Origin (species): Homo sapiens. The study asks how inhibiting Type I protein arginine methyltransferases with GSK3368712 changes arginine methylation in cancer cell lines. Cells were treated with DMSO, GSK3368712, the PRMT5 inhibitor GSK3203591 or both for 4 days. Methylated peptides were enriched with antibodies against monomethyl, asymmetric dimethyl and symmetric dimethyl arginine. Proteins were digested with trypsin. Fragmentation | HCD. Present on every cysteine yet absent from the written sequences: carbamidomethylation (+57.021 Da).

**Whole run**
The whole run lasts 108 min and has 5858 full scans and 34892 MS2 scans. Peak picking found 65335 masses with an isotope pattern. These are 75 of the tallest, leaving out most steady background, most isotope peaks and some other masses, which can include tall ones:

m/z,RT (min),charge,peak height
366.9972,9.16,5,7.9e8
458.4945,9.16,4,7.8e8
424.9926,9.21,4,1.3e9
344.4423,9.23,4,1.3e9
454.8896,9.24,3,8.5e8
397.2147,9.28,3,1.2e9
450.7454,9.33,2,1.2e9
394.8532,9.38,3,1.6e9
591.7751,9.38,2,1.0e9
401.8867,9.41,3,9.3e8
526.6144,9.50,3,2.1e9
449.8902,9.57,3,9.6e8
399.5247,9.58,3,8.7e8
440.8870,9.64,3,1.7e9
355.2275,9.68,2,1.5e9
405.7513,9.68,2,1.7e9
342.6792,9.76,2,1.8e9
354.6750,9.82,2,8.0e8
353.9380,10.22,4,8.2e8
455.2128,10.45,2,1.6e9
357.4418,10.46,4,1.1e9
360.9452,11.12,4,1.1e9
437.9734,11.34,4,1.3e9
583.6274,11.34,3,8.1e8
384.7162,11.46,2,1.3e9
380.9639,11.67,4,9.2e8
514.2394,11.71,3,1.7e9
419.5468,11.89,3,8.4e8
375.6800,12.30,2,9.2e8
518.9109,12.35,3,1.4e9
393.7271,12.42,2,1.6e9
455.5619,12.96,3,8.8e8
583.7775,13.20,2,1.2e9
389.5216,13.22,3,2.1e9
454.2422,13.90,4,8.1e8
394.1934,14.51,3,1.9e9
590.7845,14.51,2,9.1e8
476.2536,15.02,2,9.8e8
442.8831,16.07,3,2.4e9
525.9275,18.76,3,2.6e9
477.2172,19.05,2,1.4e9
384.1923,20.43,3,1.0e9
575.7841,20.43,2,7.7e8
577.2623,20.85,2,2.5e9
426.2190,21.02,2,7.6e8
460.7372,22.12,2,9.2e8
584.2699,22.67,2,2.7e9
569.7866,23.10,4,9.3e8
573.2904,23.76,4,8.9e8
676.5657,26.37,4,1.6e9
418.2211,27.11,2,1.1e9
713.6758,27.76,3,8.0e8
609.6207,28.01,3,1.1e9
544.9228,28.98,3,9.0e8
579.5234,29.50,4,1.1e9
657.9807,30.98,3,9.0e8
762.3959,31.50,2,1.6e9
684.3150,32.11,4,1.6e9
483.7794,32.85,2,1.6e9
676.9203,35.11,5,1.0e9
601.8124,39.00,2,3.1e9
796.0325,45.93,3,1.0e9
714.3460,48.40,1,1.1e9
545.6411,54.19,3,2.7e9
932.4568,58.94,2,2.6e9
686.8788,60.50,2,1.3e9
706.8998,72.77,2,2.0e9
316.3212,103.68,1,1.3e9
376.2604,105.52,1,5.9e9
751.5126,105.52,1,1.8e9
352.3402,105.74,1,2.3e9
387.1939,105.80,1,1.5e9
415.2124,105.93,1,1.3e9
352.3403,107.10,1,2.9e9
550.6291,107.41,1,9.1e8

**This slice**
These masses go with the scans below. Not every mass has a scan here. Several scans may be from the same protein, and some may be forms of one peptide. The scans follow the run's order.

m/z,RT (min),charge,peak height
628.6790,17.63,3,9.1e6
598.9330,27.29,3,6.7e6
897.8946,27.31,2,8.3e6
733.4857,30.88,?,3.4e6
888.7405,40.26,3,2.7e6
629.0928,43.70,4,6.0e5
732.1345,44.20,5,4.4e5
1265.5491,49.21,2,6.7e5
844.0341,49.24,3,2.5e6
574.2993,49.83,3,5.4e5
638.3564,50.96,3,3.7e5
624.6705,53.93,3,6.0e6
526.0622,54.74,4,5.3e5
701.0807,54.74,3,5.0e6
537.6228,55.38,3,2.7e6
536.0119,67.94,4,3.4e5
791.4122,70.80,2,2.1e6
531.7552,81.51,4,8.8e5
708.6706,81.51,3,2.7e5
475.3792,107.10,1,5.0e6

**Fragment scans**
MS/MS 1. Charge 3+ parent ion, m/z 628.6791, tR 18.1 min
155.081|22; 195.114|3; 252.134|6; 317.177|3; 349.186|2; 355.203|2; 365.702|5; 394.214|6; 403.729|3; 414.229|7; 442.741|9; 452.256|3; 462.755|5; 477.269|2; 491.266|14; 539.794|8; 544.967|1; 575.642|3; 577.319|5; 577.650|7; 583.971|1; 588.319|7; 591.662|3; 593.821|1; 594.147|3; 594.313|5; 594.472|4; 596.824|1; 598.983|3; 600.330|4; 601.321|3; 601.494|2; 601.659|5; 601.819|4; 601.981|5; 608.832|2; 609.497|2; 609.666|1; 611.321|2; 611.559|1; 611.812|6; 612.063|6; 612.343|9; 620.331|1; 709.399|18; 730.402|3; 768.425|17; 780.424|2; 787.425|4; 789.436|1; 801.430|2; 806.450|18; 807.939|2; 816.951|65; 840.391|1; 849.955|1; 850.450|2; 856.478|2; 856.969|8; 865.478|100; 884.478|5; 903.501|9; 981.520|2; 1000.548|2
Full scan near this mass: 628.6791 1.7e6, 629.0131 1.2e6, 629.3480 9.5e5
Matched peaks: 612.343 y6, 709.399 y7, 355.203 y7 2+, 806.450 y8, 403.729 y8 2+, 903.501 y9, 452.256 y9 2+, 1000.548 y10, 768.425 y16 2+, 816.951 y17 2+, 544.967 y17 3+, 865.478 y18 2+, 577.319 y18 3+, 155.081 b2, 252.134 b3, 349.186 b4, 730.402 b8, 365.702 b8 2+, 787.425 b9, 394.214 b9 2+, 884.478 b10, 442.741 b10 2+, 981.520 b11, 491.266 b11 2+, 539.794 b12 2+, 588.319 b13 2+, 807.939 y17-H2O 2+, 856.478 y18-H2O 2+, 856.969 y18-NH3 2+, 195.114 internal PP, 577.650 y18 3+ iso1
Putative peptide: GPPPPGR[+14.0157]GGPPPPPPPATGR[+14.0157], 0.85
Protein: Actin nucleation-promoting factor WAS (WAS, P42768)

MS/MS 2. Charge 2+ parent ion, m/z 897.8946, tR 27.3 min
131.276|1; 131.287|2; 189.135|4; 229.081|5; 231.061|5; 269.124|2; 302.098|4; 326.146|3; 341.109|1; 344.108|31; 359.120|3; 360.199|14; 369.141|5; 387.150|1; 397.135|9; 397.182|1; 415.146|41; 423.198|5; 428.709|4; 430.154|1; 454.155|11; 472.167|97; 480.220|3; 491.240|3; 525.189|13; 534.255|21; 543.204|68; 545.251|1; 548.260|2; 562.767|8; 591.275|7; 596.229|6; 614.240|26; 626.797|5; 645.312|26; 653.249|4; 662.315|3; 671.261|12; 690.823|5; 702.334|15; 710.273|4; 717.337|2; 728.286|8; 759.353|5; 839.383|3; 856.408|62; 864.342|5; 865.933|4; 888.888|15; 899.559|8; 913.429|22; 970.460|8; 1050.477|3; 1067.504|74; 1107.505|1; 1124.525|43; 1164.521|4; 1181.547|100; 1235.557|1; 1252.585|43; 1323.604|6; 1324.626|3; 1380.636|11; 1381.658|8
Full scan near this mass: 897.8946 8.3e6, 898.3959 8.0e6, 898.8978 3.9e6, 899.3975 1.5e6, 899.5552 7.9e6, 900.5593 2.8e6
Matched peaks: 189.135 y1, 360.199 y3, 491.240 y4, 548.260 y5, 645.312 y6, 702.334 y7, 759.353 y8, 856.408 y9, 913.429 y10, 970.460 y11, 1067.504 y12, 534.255 y12 2+, 1124.525 y13, 562.767 y13 2+, 1181.547 y14, 591.275 y14 2+, 1252.585 y15, 626.797 y15 2+, 662.315 y16 2+, 1380.636 y17, 690.823 y17 2+, 229.081 b2, 344.108 b3, 415.146 b4, 472.167 b5, 543.204 b6, 614.240 b7, 671.261 b8, 728.286 b9, 839.383 y9-NH3, 1050.477 y12-NH3, 1107.505 y13-NH3, 1164.521 y14-NH3, 1235.557 y15-NH3, 397.135 b4-H2O, 454.155 b5-H2O, 525.189 b6-H2O, 596.229 b7-H2O, 653.249 b8-H2O, 710.273 b9-H2O, 864.342 b11-H2O, 387.150 a4, 888.888 p-H2O 2+, 231.061 internal DD, 269.124 internal GGPG, 302.098 internal DDA, 359.120 internal DDAG, 423.198 internal PGGPGG
Putative peptide: [+42.0106]-ADDAGAAGGPGGPGGPGMGNR[+14.0157], 0.99
Protein: Small ribosomal subunit protein uS5 (RPS2, P15880)

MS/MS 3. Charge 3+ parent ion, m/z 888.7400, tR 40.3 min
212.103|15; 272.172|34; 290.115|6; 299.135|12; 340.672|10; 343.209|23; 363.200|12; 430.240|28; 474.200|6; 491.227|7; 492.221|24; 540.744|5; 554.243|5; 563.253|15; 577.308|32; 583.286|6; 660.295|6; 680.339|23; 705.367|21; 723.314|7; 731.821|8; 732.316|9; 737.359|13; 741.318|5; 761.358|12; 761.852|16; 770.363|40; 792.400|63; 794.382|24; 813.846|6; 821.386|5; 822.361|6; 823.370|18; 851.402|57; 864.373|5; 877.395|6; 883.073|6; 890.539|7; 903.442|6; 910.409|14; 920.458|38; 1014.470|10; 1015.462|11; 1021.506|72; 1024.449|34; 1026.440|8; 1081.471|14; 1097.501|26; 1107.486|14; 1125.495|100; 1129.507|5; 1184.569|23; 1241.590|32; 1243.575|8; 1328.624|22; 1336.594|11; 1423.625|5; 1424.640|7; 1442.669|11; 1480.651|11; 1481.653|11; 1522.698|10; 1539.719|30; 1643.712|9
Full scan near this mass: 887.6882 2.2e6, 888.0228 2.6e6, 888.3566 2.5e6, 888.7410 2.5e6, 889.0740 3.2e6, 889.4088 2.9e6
Matched peaks: 272.172 y2, 343.209 y3, 430.240 y4, 577.308 y5, 705.367 y6, 792.400 y7, 920.458 y8, 1021.506 y9, 1184.569 y10, 1241.590 y11, 1328.624 y12, 1442.669 y13, 1539.719 y14, 770.363 y14 2+, 492.221 b4, 823.370 b7, 910.409 b8, 1024.449 b9, 1125.495 b10, 563.253 b10 2+, 1336.594 b12, 1423.625 b13, 1480.651 b14, 1643.712 b15, 822.361 b15 2+, 1522.698 y14-NH3, 761.358 y14-H2O 2+, 761.852 y14-NH3 2+, 1107.486 b10-H2O, 554.243 b10-H2O 2+, 731.821 b14-H2O 2+, 732.316 b14-NH3 2+, 813.846 b15-NH3 2+, 864.373 b16-NH3 2+, 1097.501 a10, 883.073 p-NH3 3+, 212.103 internal PN, 299.135 internal PNS, 491.227 internal QSQF, 1424.640 b13 iso1, 1481.653 b14 iso1
Putative peptide: DGYRPSFSNTPNSGYTQSQFSAPR, 0.99
Protein: Caprin-1 (CAPRIN1, Q14444)

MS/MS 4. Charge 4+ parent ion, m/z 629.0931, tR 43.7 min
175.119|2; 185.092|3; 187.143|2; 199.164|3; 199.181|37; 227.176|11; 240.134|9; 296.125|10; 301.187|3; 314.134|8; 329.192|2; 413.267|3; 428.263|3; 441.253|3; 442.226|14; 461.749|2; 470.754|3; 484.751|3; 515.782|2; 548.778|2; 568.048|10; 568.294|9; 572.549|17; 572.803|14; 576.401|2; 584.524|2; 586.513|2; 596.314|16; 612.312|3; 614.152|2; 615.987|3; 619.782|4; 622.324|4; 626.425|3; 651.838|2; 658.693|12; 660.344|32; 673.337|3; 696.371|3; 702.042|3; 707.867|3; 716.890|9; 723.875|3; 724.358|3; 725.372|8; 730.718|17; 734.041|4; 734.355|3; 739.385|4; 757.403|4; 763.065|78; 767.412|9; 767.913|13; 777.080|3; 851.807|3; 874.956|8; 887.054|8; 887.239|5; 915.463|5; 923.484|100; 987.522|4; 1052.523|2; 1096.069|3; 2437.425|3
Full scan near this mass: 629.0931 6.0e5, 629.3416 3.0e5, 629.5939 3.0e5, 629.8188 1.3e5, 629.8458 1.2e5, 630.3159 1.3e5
Matched peaks: 175.119 y1, 329.192 y3, 428.263 y4, 441.253 y8 2+, 596.314 y10 2+, 660.344 y11 2+, 716.890 y12 2+, 767.412 y13 2+, 874.956 y15 2+, 923.484 y16 2+, 615.987 y16 3+, 987.522 y17 2+, 658.693 y17 3+, 730.718 y19 3+, 763.065 y20 3+, 572.549 y20 4+, 227.176 b2, 651.838 y11-NH3 2+, 199.181 a2, 185.092 internal PS, 296.125 internal PSE-H2O, 314.134 internal PSE, 442.226 internal PSEK, 572.803 y20 4+ iso1, 767.913 y13 2+ iso1
Putative peptide: IIPSEKPSQTLQYFPR[+14.0157]GEVPGR, 0.99
Protein: B-cell CLL/lymphoma 9 protein (BCL9, O00512)

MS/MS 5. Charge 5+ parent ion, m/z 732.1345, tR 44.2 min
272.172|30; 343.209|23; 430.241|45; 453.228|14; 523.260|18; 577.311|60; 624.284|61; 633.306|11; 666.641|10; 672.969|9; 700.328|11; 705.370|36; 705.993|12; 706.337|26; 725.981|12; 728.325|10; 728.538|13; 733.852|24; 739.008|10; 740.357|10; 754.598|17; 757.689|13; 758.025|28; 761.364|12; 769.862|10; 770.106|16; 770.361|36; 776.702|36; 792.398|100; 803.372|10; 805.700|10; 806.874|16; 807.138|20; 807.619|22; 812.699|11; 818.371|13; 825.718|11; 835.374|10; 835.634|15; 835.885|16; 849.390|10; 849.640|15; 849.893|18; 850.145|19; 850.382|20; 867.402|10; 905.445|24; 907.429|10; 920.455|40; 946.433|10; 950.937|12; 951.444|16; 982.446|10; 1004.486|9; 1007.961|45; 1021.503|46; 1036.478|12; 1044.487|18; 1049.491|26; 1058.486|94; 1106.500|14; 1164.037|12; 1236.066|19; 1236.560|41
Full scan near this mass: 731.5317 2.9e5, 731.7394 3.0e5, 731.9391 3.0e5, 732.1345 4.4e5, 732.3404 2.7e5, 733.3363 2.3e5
Matched peaks: 272.172 y2, 343.209 y3, 430.241 y4, 577.311 y5, 705.370 y6, 792.398 y7, 920.455 y8, 1021.503 y9, 770.361 y14 2+, 1106.500 y30 3+, 672.969 b19 3+, 739.008 b21 3+, 1004.486 y9-NH3, 761.364 y14-H2O 2+, 1164.037 y21-H2O 2+, 740.357 b8-NH3, 728.538 p-H2O 5+
Putative peptide: GPANGFRGGYDGYRP[+15.9949]SFSNTPNSGYTQSQFSAPR, 0.15; GP[+15.9949]ANGFRGGYDGYRPSFSNTPNSGYTQSQFSAPR, 0.15
Protein: Caprin-1 (CAPRIN1, Q14444), if the peptide is right

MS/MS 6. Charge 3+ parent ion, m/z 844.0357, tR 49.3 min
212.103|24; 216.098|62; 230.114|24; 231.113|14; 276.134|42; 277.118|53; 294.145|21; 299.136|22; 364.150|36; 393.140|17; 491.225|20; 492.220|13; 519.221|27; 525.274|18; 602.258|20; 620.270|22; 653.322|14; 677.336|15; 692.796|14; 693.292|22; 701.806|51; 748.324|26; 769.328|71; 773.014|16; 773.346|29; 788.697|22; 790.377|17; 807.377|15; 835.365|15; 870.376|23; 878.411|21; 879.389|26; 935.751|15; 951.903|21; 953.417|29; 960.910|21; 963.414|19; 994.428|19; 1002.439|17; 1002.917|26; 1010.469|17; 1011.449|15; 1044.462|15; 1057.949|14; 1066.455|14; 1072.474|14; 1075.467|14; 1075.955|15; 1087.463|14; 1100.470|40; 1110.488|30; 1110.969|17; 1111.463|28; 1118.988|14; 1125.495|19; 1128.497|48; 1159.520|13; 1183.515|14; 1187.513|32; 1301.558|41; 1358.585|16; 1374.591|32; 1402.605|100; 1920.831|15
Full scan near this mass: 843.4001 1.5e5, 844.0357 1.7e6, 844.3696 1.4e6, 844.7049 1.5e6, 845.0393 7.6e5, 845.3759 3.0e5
Matched peaks: 294.145 y2, 773.346 y6, 1128.497 y10, 393.140 b4, 769.328 b7, 953.417 b9, 1100.470 b10, 1187.513 b11, 1301.558 b12, 1402.605 b13, 701.806 b13 2+, 879.389 b17 2+, 1920.831 b18, 960.910 b18 2+, 1011.449 b19 2+, 1075.467 b20 2+, 1118.988 b21 2+, 276.134 y2-H2O, 277.118 y2-NH3, 364.150 y3-NH3, 491.225 y4-H2O, 1110.488 y10-H2O, 1111.463 y10-NH3, 692.796 b13-H2O 2+, 693.292 b13-NH3 2+, 870.376 b17-H2O 2+, 951.903 b18-H2O 2+, 1002.439 b19-H2O 2+, 1002.917 b19-NH3 2+, 1066.455 b20-H2O 2+, 1159.520 a11, 212.103 internal PN, 216.098 internal NT, 230.114 internal TQ, 299.136 internal PNS, 492.220 internal DGYR, 519.221 internal PNSGY, 620.270 internal PNSGYT
Putative peptide: GGYDGYRPSFSNTPNSGYTQSQF, 0.99
Protein: Caprin-1 (CAPRIN1, Q14444)

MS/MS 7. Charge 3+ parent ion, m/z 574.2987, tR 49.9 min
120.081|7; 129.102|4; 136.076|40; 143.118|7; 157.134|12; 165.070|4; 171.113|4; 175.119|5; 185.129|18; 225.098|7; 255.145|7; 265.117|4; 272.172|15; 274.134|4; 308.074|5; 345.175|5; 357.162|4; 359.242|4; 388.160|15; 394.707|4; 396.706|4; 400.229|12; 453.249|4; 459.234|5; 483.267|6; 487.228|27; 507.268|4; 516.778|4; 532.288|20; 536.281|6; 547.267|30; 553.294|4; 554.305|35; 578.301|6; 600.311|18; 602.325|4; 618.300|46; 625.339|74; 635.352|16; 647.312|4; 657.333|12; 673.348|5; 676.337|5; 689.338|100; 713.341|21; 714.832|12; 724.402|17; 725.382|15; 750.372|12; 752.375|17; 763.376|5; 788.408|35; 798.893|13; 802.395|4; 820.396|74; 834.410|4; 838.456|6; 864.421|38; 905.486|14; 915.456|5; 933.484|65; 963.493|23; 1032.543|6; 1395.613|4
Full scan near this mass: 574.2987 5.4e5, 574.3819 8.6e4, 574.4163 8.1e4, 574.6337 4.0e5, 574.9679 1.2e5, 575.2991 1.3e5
Matched peaks: 175.119 y1, 272.172 y2, 400.229 y3, 547.267 y4, 274.134 y4 2+, 618.300 y5, 689.338 y6, 345.175 y6 2+, 788.408 y7, 394.707 y7 2+, 225.098 b2, 388.160 b3, 487.228 b4, 600.311 b5, 763.376 b6, 820.396 b7, 933.484 b8, 1032.543 b9, 516.778 b9 2+, 255.145 y2-NH3, 483.267 y4-CH4SO, 554.305 y5-CH4SO, 625.339 y6-CH4SO, 802.395 b7-H2O, 459.234 a4, 905.486 a8, 143.118 internal GL-CO, 171.113 internal GL, 136.076 immonium Y
Putative peptide: SHYVLYGLVAAM[+15.9949]QPR, 0.99
Protein: 26S proteasome non-ATPase regulatory subunit 2 (PSMD2, Q13200)

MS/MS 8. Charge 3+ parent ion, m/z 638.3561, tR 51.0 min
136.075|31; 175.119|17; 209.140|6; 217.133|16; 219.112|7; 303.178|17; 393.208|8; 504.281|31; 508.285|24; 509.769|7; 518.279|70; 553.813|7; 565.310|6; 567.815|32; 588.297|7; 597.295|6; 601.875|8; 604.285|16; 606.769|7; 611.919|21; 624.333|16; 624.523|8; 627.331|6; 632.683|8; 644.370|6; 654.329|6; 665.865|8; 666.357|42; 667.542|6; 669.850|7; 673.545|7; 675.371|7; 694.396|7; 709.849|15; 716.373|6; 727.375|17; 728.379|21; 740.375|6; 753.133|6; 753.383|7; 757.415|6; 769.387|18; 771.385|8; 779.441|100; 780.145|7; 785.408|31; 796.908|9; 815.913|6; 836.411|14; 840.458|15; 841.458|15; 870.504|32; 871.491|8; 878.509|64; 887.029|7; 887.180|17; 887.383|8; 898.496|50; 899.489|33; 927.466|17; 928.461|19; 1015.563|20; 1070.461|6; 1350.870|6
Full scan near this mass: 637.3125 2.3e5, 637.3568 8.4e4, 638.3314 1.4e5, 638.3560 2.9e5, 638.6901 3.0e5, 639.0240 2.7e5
Matched peaks: 175.119 y1, 565.310 y4, 666.357 y5, 779.441 y6, 878.509 y7, 1015.563 y8, 508.285 y8 2+, 785.408 b6, 393.208 b6 2+, 898.496 b7, 518.279 b8 2+, 567.815 b9 2+, 509.769 b8-NH3 2+, 757.415 a6, 632.683 p-NH3 3+, 136.075 immonium Y
Putative peptide: RQLLNCLHVITLYNR, 0.99
Protein: Glycogen phosphorylase, muscle form (PYGM, P00489, Oryctolagus cuniculus), a common contaminant

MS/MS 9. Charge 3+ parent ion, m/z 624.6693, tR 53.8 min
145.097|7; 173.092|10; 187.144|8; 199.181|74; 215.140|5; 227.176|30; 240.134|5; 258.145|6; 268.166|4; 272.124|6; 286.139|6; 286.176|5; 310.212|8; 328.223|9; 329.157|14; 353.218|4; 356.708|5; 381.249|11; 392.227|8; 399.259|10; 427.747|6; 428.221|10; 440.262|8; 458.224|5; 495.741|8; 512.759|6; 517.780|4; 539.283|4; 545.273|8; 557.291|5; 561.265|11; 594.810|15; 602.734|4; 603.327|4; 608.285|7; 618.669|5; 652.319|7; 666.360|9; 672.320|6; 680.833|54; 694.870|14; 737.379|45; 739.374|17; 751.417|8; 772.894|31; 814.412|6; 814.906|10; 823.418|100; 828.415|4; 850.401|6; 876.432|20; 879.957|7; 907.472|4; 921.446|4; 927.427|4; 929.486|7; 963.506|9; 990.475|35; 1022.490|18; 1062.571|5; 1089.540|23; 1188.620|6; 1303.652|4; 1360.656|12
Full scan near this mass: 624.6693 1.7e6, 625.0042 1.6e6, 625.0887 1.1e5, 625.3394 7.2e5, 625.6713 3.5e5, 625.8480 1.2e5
Matched peaks: 329.157 y3, 428.221 y4, 739.374 y7, 876.432 y8, 990.475 y9, 495.741 y9 2+, 1089.540 y10, 545.273 y10 2+, 1188.620 y11, 594.810 y11 2+, 652.319 y12 2+, 1360.656 y13, 680.833 y13 2+, 737.379 y14 2+, 772.894 y15 2+, 823.418 y16 2+, 879.957 y17 2+, 227.176 b2, 328.223 b3, 399.259 b4, 672.320 y13-NH3 2+, 814.412 y16-H2O 2+, 814.906 y16-NH3 2+, 310.212 b3-H2O, 381.249 b4-H2O, 199.181 a2, 618.669 p-H2O 3+, 145.097 internal TA-CO, 173.092 internal TA, 187.144 internal IT-CO, 215.140 internal IT, 268.166 internal ITA-H2O, 272.124 internal GDV, 286.139 internal IGD, 286.176 internal ITA, 353.218 internal PVVG
Putative peptide: LITAIGDVVNHDPVVGD[-18.0106]R, 0.85
Protein: Glycogen phosphorylase, muscle form (PYGM, P00489, Oryctolagus cuniculus), a common contaminant

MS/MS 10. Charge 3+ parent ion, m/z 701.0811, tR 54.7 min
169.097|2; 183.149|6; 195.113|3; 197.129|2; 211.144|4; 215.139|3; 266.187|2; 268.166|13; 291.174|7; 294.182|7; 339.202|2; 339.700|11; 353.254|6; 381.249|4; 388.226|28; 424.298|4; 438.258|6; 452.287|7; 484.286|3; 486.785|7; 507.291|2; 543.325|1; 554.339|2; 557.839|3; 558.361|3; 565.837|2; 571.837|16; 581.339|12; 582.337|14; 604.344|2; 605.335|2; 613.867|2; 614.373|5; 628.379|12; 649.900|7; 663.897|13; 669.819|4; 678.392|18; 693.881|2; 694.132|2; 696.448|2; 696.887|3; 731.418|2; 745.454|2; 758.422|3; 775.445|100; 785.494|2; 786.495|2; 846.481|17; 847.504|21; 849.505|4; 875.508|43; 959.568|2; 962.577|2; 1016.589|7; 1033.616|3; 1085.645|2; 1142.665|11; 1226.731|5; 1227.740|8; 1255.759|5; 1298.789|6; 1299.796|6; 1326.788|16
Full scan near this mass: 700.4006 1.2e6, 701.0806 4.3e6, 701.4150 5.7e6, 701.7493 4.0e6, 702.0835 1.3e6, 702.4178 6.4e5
Matched peaks: 484.286 y4, 581.339 y5, 291.174 y5 2+, 678.392 y6, 339.700 y6 2+, 775.445 y7, 388.226 y7 2+, 846.481 y8, 959.568 y9, 1016.589 y10, 1226.731 y12, 613.867 y12 2+, 582.337 b6, 875.508 b9, 438.258 b9 2+, 486.785 b10 2+, 1085.645 b11, 543.325 b11 2+, 1142.665 b12, 571.837 b12 2+, 1255.759 b13, 628.379 b13 2+, 1326.788 b14, 663.897 b14 2+, 758.422 b8-H2O, 554.339 a6, 1298.789 a14, 169.097 internal AP, 183.149 internal PL-CO, 195.113 internal PP, 197.129 internal PV, 211.144 internal PL, 268.166 internal GPL, 294.182 internal PPV, 339.202 internal GIAP, 381.249 internal PLGI, 452.287 internal PLGIA, 1299.796 a14 iso1
Putative peptide: GR[+14.0157]SGPLPPVPLGIAPPPPTPR[+14.0157], 0.80
Protein: Actin nucleation-promoting factor WAS (WAS, P42768), if the peptide is right

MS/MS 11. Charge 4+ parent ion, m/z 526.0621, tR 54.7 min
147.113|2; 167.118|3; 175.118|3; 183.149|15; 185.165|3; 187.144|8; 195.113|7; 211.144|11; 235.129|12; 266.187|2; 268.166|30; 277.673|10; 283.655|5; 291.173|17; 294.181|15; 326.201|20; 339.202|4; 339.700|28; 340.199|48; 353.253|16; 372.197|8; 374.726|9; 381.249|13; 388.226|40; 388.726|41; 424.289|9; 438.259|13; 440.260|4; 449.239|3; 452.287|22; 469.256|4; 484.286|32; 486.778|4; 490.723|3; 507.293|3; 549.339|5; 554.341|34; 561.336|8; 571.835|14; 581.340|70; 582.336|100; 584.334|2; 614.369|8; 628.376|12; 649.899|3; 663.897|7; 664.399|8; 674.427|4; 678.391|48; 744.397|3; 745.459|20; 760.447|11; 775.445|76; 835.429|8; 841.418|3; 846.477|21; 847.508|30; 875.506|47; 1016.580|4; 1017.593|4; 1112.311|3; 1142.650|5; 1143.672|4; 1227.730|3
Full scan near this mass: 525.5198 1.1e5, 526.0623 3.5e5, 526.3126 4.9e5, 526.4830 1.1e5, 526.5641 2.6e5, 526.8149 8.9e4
Matched peaks: 484.286 y4, 581.340 y5, 291.173 y5 2+, 678.391 y6, 339.700 y6 2+, 775.445 y7, 388.226 y7 2+, 846.477 y8, 1016.580 y10, 760.447 y15 2+, 372.197 b4, 469.256 b5, 235.129 b5 2+, 582.336 b6, 340.199 b7 2+, 388.726 b8 2+, 875.506 b9, 438.259 b9 2+, 486.778 b10 2+, 1142.650 b12, 571.835 b12 2+, 628.376 b13 2+, 663.897 b14 2+, 554.341 a6, 847.508 a9, 167.118 internal PP-CO, 183.149 internal PL-CO, 195.113 internal PP, 211.144 internal PL, 268.166 internal GPL, 294.181 internal PPV, 339.202 internal GIAP, 381.249 internal PLGI, 452.287 internal PLGIA, 549.339 internal PLGIAP, 561.336 internal PPVPLG, 664.399 b14 2+ iso1, 1017.593 y10 iso1
Putative peptide: GR[+14.0157]SGPLPPVPLGIAPPPPTPR[+14.0157], 0.85
Protein: Actin nucleation-promoting factor WAS (WAS, P42768)

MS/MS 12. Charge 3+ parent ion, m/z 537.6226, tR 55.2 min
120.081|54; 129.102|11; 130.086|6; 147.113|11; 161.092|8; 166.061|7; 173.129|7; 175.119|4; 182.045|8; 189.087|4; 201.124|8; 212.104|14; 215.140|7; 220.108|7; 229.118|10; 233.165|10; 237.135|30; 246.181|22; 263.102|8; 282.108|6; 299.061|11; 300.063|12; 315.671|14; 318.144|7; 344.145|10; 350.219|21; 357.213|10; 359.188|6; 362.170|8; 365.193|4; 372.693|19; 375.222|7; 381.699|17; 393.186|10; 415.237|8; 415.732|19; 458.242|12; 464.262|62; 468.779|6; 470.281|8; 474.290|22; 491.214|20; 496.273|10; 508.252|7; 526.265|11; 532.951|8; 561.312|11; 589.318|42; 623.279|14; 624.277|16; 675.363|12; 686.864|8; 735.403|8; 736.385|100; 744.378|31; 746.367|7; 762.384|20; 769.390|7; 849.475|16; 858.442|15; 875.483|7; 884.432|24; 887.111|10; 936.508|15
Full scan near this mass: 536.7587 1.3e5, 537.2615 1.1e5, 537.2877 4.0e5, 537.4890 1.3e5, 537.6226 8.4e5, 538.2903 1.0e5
Matched peaks: 147.113 y1, 246.181 y2, 375.222 y3, 474.290 y4, 589.318 y5, 736.385 y6, 849.475 y7, 936.508 y8, 237.135 b2, 350.219 b3, 464.262 b4, 561.312 b5, 675.363 b6, 762.384 b7, 381.699 b7 2+, 875.483 b8, 129.102 y1-H2O, 130.086 y1-NH3, 357.213 y3-H2O, 744.378 b7-H2O, 372.693 b7-H2O 2+, 858.442 b8-NH3, 173.129 internal SL-CO, 201.124 internal SL, 212.104 internal NP, 229.118 internal VQ[+0.9840], 263.102 internal FD, 344.145 internal DVQ[+0.9840], 362.170 internal FDV, 365.193 internal HIN, 491.214 internal FDVQ[+0.9840], 120.081 immonium F
Putative peptide: VHINPNSLFDVQ[+0.9840]VK, 0.99
Protein: Glycogen phosphorylase, muscle form (PYGM, P00489, Oryctolagus cuniculus), a common contaminant

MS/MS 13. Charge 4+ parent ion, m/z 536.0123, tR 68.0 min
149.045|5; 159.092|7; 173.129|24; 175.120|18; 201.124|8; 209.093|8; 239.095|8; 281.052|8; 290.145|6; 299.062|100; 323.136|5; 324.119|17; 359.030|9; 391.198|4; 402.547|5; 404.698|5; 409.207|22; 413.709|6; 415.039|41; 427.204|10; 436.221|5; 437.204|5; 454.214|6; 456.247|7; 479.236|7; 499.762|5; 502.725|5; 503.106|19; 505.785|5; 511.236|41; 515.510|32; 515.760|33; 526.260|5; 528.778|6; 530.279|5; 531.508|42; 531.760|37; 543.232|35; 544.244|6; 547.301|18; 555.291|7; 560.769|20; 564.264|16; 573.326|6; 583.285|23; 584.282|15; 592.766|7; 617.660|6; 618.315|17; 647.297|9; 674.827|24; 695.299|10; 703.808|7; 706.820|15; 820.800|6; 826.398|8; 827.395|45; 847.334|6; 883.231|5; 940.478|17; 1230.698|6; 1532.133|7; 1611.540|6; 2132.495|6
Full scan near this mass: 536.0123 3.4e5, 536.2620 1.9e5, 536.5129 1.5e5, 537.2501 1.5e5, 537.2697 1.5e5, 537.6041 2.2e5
Matched peaks: 175.120 y1, 290.145 y2, 427.204 y3, 564.264 y4, 695.299 y5, 404.698 y6 2+, 543.232 y8 2+, 592.766 y9 2+, 706.820 y11 2+, 209.093 b2-NH3, 323.136 b3-H2O, 324.119 b3-NH3, 436.221 b4-H2O, 437.204 b4-NH3, 583.285 b5-H2O, 826.398 b7-H2O, 827.395 b7-NH3, 413.709 b7-H2O 2+, 940.478 b8-NH3, 531.508 p-H2O 4+, 531.760 p-NH3 4+, 391.198 internal FKD
Putative peptide: QPDLFKDIVNM[+31.9898]LMHHDR, 0.90
Protein: Glycogen phosphorylase, muscle form (PYGM, P00489, Oryctolagus cuniculus), a common contaminant

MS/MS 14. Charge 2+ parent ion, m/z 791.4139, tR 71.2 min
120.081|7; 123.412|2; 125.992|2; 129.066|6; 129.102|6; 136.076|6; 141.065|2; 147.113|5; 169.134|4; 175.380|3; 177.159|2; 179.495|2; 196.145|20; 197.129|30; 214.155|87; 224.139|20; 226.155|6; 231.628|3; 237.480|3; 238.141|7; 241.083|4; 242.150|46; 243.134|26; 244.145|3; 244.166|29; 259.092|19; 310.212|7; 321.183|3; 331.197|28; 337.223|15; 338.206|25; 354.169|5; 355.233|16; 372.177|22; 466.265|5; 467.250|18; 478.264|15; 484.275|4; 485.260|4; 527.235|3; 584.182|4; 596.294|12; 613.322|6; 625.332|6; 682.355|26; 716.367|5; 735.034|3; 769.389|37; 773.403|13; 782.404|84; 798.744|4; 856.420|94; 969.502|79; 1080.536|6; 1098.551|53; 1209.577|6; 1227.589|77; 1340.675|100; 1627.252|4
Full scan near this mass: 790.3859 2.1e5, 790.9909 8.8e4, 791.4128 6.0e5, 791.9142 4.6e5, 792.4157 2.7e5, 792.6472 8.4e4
Matched peaks: 147.113 y1, 244.166 y2, 331.197 y3, 478.264 y4, 625.332 y5, 682.355 y6, 769.389 y7, 856.420 y8, 969.502 y9, 485.260 y9 2+, 1098.551 y10, 1227.589 y11, 1340.675 y12, 242.150 b2, 355.233 b3, 484.275 b4, 613.322 b5, 129.102 y1-H2O, 226.155 y2-H2O, 1080.536 y10-H2O, 1209.577 y11-H2O, 224.139 b2-H2O, 337.223 b3-H2O, 338.206 b3-NH3, 466.265 b4-H2O, 467.250 b4-NH3, 596.294 b5-NH3, 214.155 a2, 782.404 p-H2O 2+, 241.083 internal EQ[+0.9840]-H2O, 243.134 internal IE, 259.092 internal EQ[+0.9840], 354.169 internal IEQ[+0.9840]-H2O, 372.177 internal IEQ[+0.9840], 120.081 immonium F
Putative peptide: QIIEQ[+0.9840]LSSGFFSPK, 0.99
Protein: Glycogen phosphorylase, muscle form (PYGM, P00489, Oryctolagus cuniculus), a common contaminant

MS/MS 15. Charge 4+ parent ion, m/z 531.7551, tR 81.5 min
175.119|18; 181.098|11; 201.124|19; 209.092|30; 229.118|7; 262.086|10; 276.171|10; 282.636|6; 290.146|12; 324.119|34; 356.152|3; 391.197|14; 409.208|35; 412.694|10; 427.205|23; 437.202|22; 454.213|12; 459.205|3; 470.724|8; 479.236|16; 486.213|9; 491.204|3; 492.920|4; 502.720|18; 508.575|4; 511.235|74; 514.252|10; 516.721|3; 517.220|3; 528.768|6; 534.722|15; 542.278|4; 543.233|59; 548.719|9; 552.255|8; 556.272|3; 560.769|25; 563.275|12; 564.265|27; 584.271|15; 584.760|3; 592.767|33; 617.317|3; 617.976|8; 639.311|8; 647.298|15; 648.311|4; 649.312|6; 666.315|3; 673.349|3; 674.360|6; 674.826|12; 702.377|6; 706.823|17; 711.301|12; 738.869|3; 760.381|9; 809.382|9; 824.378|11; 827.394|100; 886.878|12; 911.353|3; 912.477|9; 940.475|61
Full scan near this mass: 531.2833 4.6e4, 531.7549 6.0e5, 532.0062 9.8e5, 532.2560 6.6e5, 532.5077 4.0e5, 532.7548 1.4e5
Relative to scan 13, the neutral mass is about 17.03 Da lighter. The peaks in common include that scan's y1, y2, y3, y4, y8 2+, y9 2+ and y11 2+.
Matched peaks: 175.119 y1, 290.146 y2, 427.205 y3, 564.265 y4, 282.636 y4 2+, 711.301 y5, 356.152 y5 2+, 824.378 y6, 412.694 y6 2+, 486.213 y7 2+, 543.233 y8 2+, 592.767 y9 2+, 649.312 y10 2+, 706.823 y11 2+, 514.252 y12 3+, 563.275 y13 3+, 639.311 y15 3+, 209.092 b2, 324.119 b3, 437.202 b4, 584.271 b5, 827.394 b7, 940.475 b8, 647.298 y5-CH4SO, 760.381 y6-CH4SO, 454.213 y7-CH4SO 2+, 511.235 y8-CH4SO 2+, 534.722 y8-NH3 2+, 560.769 y9-CH4SO 2+, 674.826 y11-CH4SO 2+, 809.382 b7-H2O, 181.098 a2, 409.208 a4, 912.477 a8, 201.124 internal DL-CO, 229.118 internal DL, 262.086 internal NM[+15.9949], 276.171 internal FK, 391.197 internal FKD
Putative peptide: [-17.0265]-QPDLFKDIVNM[+15.9949]LM[+15.9949]HHDR, 0.99
Protein: Glycogen phosphorylase, muscle form (PYGM, P00489, Oryctolagus cuniculus), a common contaminant

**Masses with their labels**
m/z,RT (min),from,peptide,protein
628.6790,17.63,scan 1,GPPPPGR[+14.0157]GGPPPPPPPATGR[+14.0157],WAS
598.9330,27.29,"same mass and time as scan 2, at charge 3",[+42.0106]-ADDAGAAGGPGGPGGPGMGNR[+14.0157],RPS2
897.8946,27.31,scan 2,[+42.0106]-ADDAGAAGGPGGPGGPGMGNR[+14.0157],RPS2
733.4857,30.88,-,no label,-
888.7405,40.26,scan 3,DGYRPSFSNTPNSGYTQSQFSAPR,CAPRIN1
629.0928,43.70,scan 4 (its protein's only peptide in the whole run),IIPSEKPSQTLQYFPR[+14.0157]GEVPGR,BCL9 (rests on one peptide)
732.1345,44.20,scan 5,GPANGFRGGYDGYRP[+15.9949]SFSNTPNSGYTQSQFSAPR (only a guess),"CAPRIN1, if the peptide is right"
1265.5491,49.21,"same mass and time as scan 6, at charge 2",GGYDGYRPSFSNTPNSGYTQSQF,CAPRIN1
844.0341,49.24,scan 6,GGYDGYRPSFSNTPNSGYTQSQF,CAPRIN1
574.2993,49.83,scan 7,SHYVLYGLVAAM[+15.9949]QPR,PSMD2
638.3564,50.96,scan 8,RQLLNCLHVITLYNR,"PYGM of Oryctolagus cuniculus, a contaminant"
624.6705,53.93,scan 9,LITAIGDVVNHDPVVGD[-18.0106]R,"PYGM of Oryctolagus cuniculus, a contaminant"
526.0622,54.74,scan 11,GR[+14.0157]SGPLPPVPLGIAPPPPTPR[+14.0157],WAS
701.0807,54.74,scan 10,GR[+14.0157]SGPLPPVPLGIAPPPPTPR[+14.0157] (uncertain),"WAS, if the peptide is right"
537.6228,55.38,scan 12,VHINPNSLFDVQ[+0.9840]VK,"PYGM of Oryctolagus cuniculus, a contaminant"
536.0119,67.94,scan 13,QPDLFKDIVNM[+31.9898]LMHHDR,"PYGM of Oryctolagus cuniculus, a contaminant"
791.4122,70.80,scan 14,QIIEQ[+0.9840]LSSGFFSPK,"PYGM of Oryctolagus cuniculus, a contaminant"
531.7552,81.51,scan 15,[-17.0265]-QPDLFKDIVNM[+15.9949]LM[+15.9949]HHDR,"PYGM of Oryctolagus cuniculus, a contaminant"
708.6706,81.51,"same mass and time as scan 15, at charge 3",[-17.0265]-QPDLFKDIVNM[+15.9949]LM[+15.9949]HHDR,"PYGM of Oryctolagus cuniculus, a contaminant"
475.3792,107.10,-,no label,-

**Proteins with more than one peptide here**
- Scans 1 and 11: 2 peptides of Actin nucleation-promoting factor WAS (WAS, P42768). These scans cover residues 337-377 of its 502 residues. Scan 10 may belong here too.
- Scans 3 and 6: 2 peptides of Caprin-1 (CAPRIN1, Q14444). These scans cover residues 634-660 of its 709 residues. Scan 5 may belong here too.
- Scans 8, 9, 12, 13, 14 and 15: 5 peptides of Glycogen phosphorylase, muscle form (PYGM, P00489, Oryctolagus cuniculus), a common contaminant. These scans cover residues 556-569, 576-590, 623-640 and 741-771 of its 843 residues.